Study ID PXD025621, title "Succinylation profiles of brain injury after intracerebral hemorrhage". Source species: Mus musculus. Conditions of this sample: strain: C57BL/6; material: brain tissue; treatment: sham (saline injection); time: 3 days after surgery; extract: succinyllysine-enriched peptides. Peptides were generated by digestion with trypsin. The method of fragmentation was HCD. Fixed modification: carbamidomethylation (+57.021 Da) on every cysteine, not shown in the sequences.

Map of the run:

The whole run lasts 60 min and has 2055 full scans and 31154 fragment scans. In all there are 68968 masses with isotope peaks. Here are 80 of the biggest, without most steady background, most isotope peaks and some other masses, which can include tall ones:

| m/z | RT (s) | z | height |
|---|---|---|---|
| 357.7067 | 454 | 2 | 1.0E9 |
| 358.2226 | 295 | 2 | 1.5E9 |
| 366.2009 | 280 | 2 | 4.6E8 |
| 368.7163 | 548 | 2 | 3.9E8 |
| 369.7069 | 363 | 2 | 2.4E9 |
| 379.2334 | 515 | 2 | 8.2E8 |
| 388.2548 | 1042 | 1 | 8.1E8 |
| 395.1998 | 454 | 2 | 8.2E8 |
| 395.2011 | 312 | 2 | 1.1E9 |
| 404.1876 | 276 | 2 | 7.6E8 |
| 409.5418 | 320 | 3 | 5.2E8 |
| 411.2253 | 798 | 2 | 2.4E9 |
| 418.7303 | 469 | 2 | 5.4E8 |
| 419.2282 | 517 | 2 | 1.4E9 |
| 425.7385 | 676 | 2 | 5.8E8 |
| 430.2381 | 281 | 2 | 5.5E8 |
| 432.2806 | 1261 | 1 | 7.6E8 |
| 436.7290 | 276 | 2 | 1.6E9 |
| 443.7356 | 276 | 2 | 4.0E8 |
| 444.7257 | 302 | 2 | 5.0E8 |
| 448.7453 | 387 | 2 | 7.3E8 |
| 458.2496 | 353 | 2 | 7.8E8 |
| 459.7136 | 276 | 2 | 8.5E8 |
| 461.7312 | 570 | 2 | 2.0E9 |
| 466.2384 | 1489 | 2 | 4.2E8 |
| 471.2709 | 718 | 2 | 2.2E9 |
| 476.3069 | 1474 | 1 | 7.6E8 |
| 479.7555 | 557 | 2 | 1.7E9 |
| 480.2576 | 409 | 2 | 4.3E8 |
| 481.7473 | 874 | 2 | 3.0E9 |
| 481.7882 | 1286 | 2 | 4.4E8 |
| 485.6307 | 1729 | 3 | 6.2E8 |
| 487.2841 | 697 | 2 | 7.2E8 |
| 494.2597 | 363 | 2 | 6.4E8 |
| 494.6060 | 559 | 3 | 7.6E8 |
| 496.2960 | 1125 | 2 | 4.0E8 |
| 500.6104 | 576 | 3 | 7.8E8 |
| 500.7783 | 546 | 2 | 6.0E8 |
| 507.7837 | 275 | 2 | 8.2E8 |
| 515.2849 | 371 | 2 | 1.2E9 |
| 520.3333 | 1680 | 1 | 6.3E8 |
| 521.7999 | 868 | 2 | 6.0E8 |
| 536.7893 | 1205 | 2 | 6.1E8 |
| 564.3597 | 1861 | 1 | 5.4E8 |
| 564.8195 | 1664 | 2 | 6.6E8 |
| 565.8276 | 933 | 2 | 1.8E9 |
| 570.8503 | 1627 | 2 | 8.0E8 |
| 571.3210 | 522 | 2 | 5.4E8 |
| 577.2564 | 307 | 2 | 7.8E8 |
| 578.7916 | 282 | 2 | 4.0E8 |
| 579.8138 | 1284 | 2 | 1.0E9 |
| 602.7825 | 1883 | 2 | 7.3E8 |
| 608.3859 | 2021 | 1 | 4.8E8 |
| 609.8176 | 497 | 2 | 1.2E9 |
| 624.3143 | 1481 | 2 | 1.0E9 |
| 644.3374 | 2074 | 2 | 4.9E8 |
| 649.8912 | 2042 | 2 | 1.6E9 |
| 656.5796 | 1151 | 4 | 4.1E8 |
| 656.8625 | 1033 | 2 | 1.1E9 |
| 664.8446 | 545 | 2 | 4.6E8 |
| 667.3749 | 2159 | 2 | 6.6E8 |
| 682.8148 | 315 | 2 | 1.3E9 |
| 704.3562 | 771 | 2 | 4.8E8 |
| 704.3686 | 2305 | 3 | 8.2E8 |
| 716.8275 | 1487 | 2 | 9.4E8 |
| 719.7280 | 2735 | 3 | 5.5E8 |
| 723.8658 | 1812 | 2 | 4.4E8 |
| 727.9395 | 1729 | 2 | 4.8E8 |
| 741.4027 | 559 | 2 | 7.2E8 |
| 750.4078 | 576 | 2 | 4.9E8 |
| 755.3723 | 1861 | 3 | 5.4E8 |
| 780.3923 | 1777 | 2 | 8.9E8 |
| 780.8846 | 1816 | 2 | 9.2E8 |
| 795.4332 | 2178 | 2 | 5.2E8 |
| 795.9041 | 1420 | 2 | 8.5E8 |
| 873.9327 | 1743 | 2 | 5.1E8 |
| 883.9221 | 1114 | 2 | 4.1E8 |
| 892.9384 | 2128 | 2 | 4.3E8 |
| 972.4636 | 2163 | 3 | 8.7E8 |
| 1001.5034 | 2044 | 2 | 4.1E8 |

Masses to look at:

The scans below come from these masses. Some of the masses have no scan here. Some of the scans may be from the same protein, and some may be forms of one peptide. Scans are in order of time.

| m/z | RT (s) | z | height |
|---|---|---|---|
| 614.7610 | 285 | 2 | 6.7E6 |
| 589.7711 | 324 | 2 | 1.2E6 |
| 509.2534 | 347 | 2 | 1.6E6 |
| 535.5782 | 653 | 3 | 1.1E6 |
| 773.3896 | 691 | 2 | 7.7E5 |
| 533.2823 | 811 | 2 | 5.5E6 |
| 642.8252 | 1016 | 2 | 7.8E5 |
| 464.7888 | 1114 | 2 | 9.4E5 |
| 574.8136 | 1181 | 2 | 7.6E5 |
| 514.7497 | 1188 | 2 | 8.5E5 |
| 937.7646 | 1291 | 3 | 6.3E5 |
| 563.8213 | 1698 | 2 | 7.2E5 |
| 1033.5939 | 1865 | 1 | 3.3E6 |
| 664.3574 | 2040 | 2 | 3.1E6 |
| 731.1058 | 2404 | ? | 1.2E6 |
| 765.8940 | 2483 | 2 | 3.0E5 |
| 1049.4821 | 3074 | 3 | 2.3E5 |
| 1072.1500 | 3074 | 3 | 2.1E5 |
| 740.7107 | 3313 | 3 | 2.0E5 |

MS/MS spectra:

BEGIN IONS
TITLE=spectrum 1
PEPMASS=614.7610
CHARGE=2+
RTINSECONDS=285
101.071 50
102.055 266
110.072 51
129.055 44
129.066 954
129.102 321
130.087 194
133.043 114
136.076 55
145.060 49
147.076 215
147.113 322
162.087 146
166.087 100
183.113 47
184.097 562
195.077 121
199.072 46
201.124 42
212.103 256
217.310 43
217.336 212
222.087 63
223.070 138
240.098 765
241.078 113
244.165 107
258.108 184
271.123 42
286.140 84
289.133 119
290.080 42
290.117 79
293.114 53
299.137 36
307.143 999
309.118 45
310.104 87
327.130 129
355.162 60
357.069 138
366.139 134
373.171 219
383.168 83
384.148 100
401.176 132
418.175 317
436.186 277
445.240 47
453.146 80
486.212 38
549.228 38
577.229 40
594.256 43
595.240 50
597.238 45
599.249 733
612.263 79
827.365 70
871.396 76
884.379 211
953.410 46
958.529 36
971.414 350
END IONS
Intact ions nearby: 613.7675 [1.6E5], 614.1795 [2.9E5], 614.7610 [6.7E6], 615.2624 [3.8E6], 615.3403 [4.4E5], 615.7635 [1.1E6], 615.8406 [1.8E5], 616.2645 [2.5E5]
Likeliest peptide: EQSGK(succ)YECK
Conf.: secure, 99%
Other contenders: nothing close
Fragment assignments:
307.143: y2
240.098: b2-H2O
599.249: y4
971.414: y7
147.113: y1
129.102: y1-H2O
418.175: y3-H2O
436.186: y3
102.055: a1
373.171: internal-SGK(succ)
884.379: y6
130.087: y1-NH3
258.108: b2
327.130: b3-H2O
289.133: y2-H2O
133.043: imm(C(cam))
384.148: b4-H2O
286.140: internal-GK(succ)
453.146: internal-YEC
612.263: b5-H2O
290.117: y2-NH3
827.365: y5
355.162: internal-SGK(succ)-H2O
136.076: imm(Y)
293.114: internal-YE
101.071: imm(Q)
145.060: internal-SG
953.410: y7-H2O
290.080: internal-EC
486.212: y7++

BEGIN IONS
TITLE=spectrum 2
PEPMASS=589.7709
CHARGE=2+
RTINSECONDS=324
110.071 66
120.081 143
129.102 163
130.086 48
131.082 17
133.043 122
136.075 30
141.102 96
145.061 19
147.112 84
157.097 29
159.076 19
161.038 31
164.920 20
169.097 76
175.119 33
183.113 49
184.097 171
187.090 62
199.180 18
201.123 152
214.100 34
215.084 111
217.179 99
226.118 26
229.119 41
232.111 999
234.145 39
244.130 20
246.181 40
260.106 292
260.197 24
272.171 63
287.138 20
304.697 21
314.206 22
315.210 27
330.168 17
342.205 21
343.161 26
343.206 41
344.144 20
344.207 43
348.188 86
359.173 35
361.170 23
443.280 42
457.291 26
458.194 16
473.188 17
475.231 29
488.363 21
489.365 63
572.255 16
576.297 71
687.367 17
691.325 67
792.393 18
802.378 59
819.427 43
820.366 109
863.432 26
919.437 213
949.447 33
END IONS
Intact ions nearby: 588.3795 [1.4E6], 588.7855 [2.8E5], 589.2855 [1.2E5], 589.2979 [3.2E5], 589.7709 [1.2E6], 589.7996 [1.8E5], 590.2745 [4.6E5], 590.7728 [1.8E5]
Likeliest peptide: CVVEDK(succ)NSK
Conf.: secure, 99%
Other contenders: nothing close
Fragment assignments:
232.111: a2
260.106: b2
919.437: y7
129.102: y1-H2O
201.123: internal-VE-CO
133.043: a1
820.366: y6
348.188: y3
147.112: y1
576.297: y4
691.325: y5
130.086: y1-NH3
229.119: internal-VE
234.145: y2
359.173: b3
343.161: internal-K(succ)N
344.144: internal-DK(succ)
473.188: internal-EDK(succ)
572.255: internal-VEDK(succ)

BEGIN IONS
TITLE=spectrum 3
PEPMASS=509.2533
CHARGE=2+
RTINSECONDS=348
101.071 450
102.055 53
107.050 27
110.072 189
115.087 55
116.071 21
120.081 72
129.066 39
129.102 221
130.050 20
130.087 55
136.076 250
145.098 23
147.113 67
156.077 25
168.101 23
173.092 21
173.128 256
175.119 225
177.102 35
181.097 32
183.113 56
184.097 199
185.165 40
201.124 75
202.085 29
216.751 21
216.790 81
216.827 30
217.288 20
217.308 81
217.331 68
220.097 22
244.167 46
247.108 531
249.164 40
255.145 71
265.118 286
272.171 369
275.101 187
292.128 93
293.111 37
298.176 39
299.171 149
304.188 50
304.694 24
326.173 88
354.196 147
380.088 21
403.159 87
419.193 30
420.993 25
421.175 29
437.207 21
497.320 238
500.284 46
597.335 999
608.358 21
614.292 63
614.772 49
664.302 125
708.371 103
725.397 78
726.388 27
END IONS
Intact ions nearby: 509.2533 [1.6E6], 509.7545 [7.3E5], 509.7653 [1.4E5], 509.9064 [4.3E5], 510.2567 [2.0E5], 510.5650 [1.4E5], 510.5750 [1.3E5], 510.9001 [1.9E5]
Likeliest peptide: EYQPK(succ)PR
Conf.: secure, 99%
Other contenders: nothing close
Fragment assignments:
597.335: y4
101.071: imm(Q)
272.171: y2
265.118: a2
136.076: imm(Y)
175.119: y1
275.101: b2-H2O
299.171: y4++
708.371: y5-NH3
292.128: internal-YQ
326.173: internal-PK(succ)
403.159: b3-H2O
725.397: y5
255.145: y2-NH3
102.055: a1
500.284: y3
298.176: internal-PK(succ)-CO
293.111: b2
421.175: b3

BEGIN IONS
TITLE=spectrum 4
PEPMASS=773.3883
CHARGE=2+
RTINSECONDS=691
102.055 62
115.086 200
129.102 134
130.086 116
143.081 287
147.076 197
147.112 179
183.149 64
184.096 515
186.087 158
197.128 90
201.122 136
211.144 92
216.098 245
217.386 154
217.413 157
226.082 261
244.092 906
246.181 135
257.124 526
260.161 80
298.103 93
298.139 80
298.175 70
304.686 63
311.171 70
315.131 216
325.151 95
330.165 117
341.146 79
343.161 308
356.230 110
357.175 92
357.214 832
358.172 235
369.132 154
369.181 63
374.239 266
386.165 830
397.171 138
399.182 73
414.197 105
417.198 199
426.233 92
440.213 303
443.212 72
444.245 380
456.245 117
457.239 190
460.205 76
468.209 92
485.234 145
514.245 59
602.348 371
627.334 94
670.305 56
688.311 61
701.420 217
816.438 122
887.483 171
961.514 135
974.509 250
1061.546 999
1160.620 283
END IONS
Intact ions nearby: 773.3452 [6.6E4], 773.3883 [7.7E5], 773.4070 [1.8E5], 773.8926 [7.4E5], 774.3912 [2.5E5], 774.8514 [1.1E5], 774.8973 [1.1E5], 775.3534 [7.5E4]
Likeliest peptide: AANEVSSADVK(succ)QVK
Conf.: secure, 99%
Other contenders: nothing close
Fragment assignments:
1061.546: y9
244.092: internal-NE
357.214: y3-NH3
386.165: b4
257.124: b3
444.245: y7++
602.348: y4
343.161: internal-NEV
143.081: b2
1160.620: y10
374.239: y3
226.082: internal-NE-H2O
974.509: y8
216.098: internal-NE-CO
358.172: a4
701.420: y5
315.131: internal-ANE
115.086: a2
457.239: a5
147.112: y1
887.483: y7
186.087: internal-AN
485.234: b5
246.181: y2
129.102: y1-H2O
816.438: y6
456.245: internal-VK(succ)Q
130.086: y1-NH3
356.230: y3-H2O
414.197: internal-ANEV
325.151: internal-NEV-H2O
468.209: b5-NH3
357.175: internal-K(succ)Q
443.212: internal-DVK(succ)
102.055: imm(E)

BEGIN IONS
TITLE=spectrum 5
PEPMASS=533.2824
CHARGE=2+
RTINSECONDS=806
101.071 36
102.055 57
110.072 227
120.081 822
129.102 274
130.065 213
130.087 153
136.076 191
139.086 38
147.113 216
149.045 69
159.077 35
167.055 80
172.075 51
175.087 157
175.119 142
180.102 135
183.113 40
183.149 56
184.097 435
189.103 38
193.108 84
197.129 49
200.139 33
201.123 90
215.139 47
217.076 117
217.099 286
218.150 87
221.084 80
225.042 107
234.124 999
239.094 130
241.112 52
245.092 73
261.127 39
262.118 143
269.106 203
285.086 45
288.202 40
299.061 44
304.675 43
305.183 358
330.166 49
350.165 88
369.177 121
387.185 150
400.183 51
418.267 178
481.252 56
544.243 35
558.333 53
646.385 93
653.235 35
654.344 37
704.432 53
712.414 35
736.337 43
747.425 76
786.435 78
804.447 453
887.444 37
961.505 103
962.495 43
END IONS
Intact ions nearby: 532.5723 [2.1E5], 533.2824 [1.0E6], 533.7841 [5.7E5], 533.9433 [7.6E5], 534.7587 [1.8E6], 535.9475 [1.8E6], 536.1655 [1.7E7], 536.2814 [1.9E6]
Likeliest peptide: NFGTK(succ)ISAK
Conf.: secure, 99%
Other contenders: nothing close
Fragment assignments:
234.124: a2
120.081: imm(F)
804.447: y7
305.183: y3
129.102: y1-H2O
147.113: y1
418.267: y4
130.087: y1-NH3
387.185: internal-GTK(succ)
262.118: b2
369.177: internal-GTK(succ)-H2O
646.385: y5
201.123: y2-NH3
218.150: y2
786.435: y7-H2O
747.425: y6
245.092: b2-NH3
330.166: internal-TK(succ)
159.077: internal-GT
200.139: y2-H2O

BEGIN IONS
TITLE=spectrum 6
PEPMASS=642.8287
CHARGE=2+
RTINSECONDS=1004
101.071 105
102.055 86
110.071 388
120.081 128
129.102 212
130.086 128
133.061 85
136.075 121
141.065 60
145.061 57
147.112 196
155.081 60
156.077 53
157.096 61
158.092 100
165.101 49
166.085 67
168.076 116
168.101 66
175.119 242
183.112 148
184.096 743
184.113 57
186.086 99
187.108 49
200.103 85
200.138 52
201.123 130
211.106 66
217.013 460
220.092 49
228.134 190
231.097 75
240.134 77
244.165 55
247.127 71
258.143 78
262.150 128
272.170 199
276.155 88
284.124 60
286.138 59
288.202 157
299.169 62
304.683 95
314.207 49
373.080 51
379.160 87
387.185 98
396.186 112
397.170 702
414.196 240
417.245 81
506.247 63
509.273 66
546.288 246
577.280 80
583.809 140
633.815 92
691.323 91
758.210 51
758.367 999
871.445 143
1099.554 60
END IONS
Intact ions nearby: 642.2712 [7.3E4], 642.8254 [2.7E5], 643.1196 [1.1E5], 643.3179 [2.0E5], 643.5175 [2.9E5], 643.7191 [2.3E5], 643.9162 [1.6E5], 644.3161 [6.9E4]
Likeliest peptide: QGK(succ)IPDEELR
Conf.: probable, 90%
Other contenders: nothing close
Fragment assignments:
758.367: y6
397.170: b3-NH3
546.288: y4
175.119: y1
414.196: b3
288.202: y2
871.445: y7
168.076: b2-H2O
396.186: b3-H2O
101.071: a1
158.092: a2
186.086: b2
633.815: precursor-H2O++
102.055: imm(E)
417.245: y3
509.273: b4-H2O
1099.554: y8

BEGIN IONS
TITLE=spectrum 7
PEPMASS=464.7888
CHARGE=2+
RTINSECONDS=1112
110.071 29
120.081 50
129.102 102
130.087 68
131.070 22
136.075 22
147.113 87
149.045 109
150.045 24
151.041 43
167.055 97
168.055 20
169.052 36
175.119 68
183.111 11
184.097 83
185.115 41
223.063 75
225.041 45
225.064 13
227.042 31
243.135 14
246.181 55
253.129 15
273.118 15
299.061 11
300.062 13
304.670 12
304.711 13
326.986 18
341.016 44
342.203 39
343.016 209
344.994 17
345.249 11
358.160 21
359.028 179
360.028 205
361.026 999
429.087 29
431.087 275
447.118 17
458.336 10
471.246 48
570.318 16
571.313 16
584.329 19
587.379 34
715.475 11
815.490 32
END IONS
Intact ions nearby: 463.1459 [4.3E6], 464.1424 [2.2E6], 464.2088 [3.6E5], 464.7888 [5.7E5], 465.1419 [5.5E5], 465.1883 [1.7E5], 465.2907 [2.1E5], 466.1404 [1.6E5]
Likeliest peptide: IK(succ)ELVVK
Conf.: probable, 90%
Other contenders: nothing close
Fragment assignments:
129.102: y1-H2O
147.113: y1
130.087: y1-NH3
246.181: y2
471.246: b3
342.203: b2
587.379: y5
815.490: y6
584.329: b4
345.249: y3
458.336: y4

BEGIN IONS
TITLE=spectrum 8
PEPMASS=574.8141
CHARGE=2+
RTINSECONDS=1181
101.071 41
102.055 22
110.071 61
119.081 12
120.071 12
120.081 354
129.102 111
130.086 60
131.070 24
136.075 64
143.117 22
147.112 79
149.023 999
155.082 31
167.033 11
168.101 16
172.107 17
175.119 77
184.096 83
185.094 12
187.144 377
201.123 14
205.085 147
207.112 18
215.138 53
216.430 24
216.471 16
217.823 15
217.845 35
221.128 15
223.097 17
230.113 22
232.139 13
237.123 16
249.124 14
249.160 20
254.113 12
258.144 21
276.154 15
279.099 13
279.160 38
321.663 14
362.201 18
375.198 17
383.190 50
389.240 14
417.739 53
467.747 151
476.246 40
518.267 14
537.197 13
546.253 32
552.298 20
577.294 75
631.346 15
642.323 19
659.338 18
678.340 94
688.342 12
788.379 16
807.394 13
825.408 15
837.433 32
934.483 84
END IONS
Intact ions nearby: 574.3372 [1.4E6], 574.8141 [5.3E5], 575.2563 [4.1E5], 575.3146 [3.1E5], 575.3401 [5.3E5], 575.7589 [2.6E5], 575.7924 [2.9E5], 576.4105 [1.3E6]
Likeliest peptide: TLPGK(succ)YLEK
Conf.: secure, 99%
Other contenders: nothing close
Fragment assignments:
187.144: a2
467.747: y7++
129.102: y1-H2O
934.483: y7
147.112: y1
136.075: imm(Y)
130.086: y1-NH3
215.138: b2
383.190: internal-PGK(succ)
546.253: internal-PGK(succ)Y
837.433: y6
102.055: imm(E)
258.144: y2-H2O
552.298: y4
659.338: internal-PGK(succ)YL
788.379: internal-PGK(succ)YLE
276.154: y2
389.240: y3

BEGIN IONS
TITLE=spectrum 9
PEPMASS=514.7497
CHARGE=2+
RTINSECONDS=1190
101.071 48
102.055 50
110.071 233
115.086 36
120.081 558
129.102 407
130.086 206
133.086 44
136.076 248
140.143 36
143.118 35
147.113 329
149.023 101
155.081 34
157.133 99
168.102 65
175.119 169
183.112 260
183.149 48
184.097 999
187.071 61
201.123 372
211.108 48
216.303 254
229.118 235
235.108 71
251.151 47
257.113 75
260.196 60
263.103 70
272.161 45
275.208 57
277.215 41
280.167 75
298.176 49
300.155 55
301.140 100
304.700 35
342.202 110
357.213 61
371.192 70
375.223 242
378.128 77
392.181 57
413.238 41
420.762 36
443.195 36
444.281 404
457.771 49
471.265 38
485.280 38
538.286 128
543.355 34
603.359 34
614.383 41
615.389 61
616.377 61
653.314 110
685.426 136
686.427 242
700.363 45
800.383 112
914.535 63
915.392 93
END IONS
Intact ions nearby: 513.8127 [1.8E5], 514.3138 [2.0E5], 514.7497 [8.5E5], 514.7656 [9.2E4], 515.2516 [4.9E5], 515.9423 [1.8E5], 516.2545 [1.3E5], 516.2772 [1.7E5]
Likeliest peptide: LDFDYK(succ)K
Conf.: secure, 98%
Other contenders: nothing close
Fragment assignments:
120.081: imm(F)
129.102: y1-H2O
201.123: a2
147.113: y1
136.076: imm(Y)
375.223: y2
229.118: b2
130.086: y1-NH3
538.286: y3
800.383: y5
653.314: y4
378.128: internal-DFD
357.213: y2-H2O
392.181: y5-NH3++
211.108: b2-H2O

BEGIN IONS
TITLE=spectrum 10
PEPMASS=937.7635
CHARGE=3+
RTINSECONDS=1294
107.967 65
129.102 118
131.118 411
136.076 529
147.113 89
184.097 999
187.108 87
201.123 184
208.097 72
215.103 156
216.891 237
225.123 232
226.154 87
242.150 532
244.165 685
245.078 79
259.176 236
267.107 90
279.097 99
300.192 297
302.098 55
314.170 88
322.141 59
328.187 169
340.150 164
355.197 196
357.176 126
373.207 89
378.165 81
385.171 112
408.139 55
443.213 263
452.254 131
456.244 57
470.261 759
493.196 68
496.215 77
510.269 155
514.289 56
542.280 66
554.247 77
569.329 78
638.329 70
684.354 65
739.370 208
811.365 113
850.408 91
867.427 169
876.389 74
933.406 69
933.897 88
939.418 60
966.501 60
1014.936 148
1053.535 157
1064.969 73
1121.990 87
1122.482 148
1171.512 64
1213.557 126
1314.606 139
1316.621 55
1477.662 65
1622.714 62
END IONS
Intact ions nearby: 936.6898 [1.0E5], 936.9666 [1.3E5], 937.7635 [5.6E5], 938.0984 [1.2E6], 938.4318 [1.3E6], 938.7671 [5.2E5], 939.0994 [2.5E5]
Likeliest peptide: IQK(succ)VDVYDEGSYTCSVQTQHEPK
Conf.: secure, 99%
Other contenders: nothing close
Fragment assignments:
470.261: b3
244.165: y2
242.150: b2
136.076: imm(Y)
300.192: internal-K(succ)V-CO
443.213: internal-K(succ)VD
225.123: b2-NH3
739.370: y6
355.197: y3-H2O
328.187: internal-K(succ)V
867.427: y7
1053.535: y9
215.103: internal-VD
510.269: y4
1014.936: y17++
1122.482: y19++ iso1
1314.606: y11
452.254: b3-H2O
357.176: internal-QK(succ)
1213.557: y10
129.102: y1-H2O
811.365: y14++
279.097: internal-YD
850.408: y7-NH3
267.107: internal-HE
373.207: y3
147.113: y1
314.170: internal-VDV
1121.990: y19++
226.154: y2-H2O
187.108: y3++
378.165: internal-DVY
245.078: internal-DE
569.329: b4
496.215: internal-TQHE
638.329: y5
933.406: y16++
493.196: internal-DVYD
542.280: internal-K(succ)VDV
684.354: b5
1477.662: y12
1171.512: y20++
966.501: y8
456.244: internal-QK(succ)V
1316.621: b11-H2O
408.139: internal-YDE
302.098: internal-DEG

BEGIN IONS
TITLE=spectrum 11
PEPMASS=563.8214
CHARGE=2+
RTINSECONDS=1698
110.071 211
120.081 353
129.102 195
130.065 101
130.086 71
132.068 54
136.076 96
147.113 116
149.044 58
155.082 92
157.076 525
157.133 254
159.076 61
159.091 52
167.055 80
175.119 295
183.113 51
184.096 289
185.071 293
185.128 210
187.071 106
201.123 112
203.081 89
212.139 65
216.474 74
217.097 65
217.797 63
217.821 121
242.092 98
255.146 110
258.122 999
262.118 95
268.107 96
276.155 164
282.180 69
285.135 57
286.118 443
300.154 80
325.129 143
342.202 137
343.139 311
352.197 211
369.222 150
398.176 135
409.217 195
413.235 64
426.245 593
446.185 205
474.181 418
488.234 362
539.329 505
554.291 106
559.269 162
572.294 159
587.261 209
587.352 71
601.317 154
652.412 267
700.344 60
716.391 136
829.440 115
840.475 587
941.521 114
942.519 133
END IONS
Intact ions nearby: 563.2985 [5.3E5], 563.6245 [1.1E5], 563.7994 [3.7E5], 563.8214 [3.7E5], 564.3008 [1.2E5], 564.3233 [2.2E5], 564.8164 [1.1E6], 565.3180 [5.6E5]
Likeliest peptide: LAIK(succ)LPDEK
Conf.: secure, 99%
Other contenders: nothing close
Fragment assignments:
426.245: b7++
488.234: y4
157.133: a2
185.128: b2
129.102: y1-H2O
276.155: y2
601.317: y5
942.519: y7
147.113: y1
130.086: y1-NH3

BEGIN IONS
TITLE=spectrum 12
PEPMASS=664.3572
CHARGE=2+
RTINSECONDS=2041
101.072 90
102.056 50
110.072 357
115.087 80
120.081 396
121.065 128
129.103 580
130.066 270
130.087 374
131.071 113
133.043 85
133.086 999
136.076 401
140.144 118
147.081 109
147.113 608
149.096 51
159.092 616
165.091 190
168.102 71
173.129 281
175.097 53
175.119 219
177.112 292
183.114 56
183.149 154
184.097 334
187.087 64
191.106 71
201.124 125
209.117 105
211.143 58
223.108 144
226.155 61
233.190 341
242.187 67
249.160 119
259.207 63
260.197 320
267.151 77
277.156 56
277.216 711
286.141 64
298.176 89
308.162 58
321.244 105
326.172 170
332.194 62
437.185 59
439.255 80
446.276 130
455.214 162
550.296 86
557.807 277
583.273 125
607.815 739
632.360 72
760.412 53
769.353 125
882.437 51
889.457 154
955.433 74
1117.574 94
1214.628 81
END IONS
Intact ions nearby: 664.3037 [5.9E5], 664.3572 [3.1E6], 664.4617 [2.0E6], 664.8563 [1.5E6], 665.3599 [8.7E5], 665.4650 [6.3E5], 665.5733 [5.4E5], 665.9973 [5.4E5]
Likeliest peptide: IPK(succ)EQWWLK
Conf.: secure, 99%
Other contenders: nothing close
Fragment assignments:
607.815: y8++
159.092: imm(W)
147.113: y1
129.103: y1-H2O
130.087: y1-NH3
260.197: y2
455.214: internal-PK(succ)E
889.457: y6
183.149: a2
446.276: y3
583.273: internal-PK(succ)EQ
769.353: internal-PK(succ)EQW
1117.574: y7
101.072: imm(Q)
1214.628: y8
439.255: b3
955.433: internal-PK(succ)EQWW
632.360: y4
242.187: y2-H2O
211.143: b2
760.412: y5
882.437: b6
102.056: imm(E)

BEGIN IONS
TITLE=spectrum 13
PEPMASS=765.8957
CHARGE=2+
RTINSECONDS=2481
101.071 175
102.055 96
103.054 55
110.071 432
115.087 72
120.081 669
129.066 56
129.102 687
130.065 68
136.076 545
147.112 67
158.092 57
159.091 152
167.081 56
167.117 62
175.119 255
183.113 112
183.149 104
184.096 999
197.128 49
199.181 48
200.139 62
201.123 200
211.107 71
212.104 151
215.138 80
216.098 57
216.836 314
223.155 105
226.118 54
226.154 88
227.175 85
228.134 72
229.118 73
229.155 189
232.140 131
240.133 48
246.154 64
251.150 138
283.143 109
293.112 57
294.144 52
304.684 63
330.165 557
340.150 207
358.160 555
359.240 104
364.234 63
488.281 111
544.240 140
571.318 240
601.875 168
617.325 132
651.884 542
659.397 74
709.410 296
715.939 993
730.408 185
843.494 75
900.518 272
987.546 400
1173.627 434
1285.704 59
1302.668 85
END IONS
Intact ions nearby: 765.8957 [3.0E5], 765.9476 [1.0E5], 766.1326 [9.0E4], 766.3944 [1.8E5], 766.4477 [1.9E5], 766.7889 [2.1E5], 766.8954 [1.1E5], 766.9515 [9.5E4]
Likeliest peptide: K(succ)EWSGLLEELAR
Conf.: secure, 99%
Other contenders: nothing close
Fragment assignments:
330.165: a2
358.160: b2
1173.627: y10
987.546: y9
900.518: y8
175.119: y1
340.150: b2-H2O
201.123: a1
730.408: y6
159.091: imm(W)
544.240: b3
617.325: y5
488.281: y4
359.240: y3
102.055: imm(E)
1302.668: y11
843.494: y7
246.154: y2
158.092: y1-NH3

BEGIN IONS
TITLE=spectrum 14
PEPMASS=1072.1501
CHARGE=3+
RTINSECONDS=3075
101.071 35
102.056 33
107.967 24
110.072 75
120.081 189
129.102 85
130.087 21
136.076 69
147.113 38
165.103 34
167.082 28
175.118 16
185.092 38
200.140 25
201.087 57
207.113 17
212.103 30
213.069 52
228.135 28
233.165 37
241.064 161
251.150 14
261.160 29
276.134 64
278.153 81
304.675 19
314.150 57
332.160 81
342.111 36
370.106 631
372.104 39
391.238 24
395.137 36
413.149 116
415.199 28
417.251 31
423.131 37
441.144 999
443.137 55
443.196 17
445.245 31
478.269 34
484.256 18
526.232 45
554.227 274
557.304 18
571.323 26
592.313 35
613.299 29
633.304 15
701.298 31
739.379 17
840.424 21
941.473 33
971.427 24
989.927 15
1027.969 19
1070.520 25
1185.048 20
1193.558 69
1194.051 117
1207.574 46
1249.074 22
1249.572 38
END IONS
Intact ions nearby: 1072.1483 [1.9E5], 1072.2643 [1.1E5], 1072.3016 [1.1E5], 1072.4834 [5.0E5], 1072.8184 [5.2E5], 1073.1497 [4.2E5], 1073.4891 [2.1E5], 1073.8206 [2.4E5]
Likeliest peptide: unassigned

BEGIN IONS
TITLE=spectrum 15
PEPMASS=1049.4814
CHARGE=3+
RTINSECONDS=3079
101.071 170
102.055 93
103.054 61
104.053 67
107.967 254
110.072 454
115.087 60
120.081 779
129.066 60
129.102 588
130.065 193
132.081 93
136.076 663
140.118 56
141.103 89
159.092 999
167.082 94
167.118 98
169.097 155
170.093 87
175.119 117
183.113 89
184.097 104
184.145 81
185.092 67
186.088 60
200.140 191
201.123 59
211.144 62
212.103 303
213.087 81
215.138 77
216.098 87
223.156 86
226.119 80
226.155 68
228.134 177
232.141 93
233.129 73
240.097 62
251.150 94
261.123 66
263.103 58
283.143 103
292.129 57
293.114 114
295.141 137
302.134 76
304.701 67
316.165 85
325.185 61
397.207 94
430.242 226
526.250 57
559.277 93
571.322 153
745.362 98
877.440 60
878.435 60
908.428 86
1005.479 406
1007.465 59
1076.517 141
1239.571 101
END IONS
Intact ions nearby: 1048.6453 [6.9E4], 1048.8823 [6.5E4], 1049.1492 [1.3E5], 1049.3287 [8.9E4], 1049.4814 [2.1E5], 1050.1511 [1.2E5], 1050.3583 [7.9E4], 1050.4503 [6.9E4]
Likeliest peptide: not identified

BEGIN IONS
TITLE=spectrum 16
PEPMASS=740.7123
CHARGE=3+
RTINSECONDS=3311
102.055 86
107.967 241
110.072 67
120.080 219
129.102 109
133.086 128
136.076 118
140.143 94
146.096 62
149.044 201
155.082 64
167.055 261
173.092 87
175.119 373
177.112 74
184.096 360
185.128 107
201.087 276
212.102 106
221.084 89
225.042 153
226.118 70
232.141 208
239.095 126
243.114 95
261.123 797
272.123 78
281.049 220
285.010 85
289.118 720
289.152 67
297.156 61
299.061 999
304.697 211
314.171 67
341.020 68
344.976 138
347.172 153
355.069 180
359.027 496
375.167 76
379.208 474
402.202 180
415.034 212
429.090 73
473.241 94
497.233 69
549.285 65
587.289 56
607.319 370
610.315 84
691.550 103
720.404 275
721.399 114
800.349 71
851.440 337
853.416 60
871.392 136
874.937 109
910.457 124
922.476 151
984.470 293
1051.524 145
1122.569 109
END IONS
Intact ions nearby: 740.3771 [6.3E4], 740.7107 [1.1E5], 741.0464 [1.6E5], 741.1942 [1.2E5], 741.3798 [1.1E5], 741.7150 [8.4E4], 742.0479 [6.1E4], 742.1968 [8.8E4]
Likeliest peptide: GPGYPQAEALLAEAMLK(succ)FGR as its M+1 isotope
Conf.: probable, 90%
Other contenders: nothing close
Fragment assignments:
379.208: y3
175.119: y1
607.319: y4
851.440: y6
984.470: b10
720.404: y5
120.080: imm(F)
232.141: y2
347.172: a4
922.476: y7
1051.524: y8
871.392: b9
136.076: imm(Y)
1122.569: y9
212.102: b3
473.241: internal-MLK(succ)
102.055: imm(E)
610.315: internal-PQAEAL
272.123: internal-AEA
375.167: b4
800.349: b8
497.233: internal-PQAEA
314.171: internal-EAL
155.082: b2
297.156: internal-PQA

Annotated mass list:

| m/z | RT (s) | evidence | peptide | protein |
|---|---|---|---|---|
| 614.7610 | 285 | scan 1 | EQSGK(succ)YECK | Lsamp |
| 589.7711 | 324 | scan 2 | CVVEDK(succ)NSK | Lsamp |
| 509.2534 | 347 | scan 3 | EYQPK(succ)PR | Sh3gl2 |
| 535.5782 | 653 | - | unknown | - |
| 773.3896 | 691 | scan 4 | AANEVSSADVK(succ)QVK | Lsamp |
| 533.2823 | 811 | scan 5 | NFGTK(succ)ISAK | Pfkp |
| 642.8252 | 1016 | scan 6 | QGK(succ)IPDEELR | Sh3gl2 (or a close relative) |
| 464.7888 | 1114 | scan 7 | IK(succ)ELVVK | Pfkp |
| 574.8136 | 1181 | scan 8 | TLPGK(succ)YLEK | Pfkp |
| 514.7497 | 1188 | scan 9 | LDFDYK(succ)K | Sh3gl2 (or a close relative) |
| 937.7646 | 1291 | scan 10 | IQK(succ)VDVYDEGSYTCSVQTQHEPK | Lsamp |
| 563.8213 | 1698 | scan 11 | LAIK(succ)LPDEK | Pfkp |
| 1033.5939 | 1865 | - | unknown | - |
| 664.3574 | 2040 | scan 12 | IPK(succ)EQWWLK | Pfkp (or a close relative) |
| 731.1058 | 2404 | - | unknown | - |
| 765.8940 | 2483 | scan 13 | K(succ)EWSGLLEELAR | Pfkp |
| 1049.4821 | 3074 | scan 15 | unknown | - |
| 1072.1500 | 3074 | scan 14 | unknown | - |
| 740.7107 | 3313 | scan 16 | GPGYPQAEALLAEAMLK(succ)FGR as its M+1 isotope | Sh3gl2 |

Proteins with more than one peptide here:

- Scans 1, 2, 4 and 10: 4 peptides of Limbic system-associated membrane protein (Lsamp, Q8BLK3). These scans cover residues 53-61, 98-120 and 190-212 of its 341 residues.
- Scans 3, 6, 9 and 16: 4 peptides of Endophilin-A1 (Sh3gl2, Q62420). These scans cover residues 83-102, 166-172, 175-184 and 254-260 of its 352 residues. 2 of the peptides could also come from a close relative.
- Scans 5, 7, 8, 11, 12 and 13: 6 peptides of ATP-dependent 6-phosphofructokinase, platelet type (Pfkp, Q9WUA3). These scans cover residues 138-149, 287-293, 396-404, 481-489, 683-691 and 744-752 of its 784 residues. 1 of the peptides could also come from a close relative.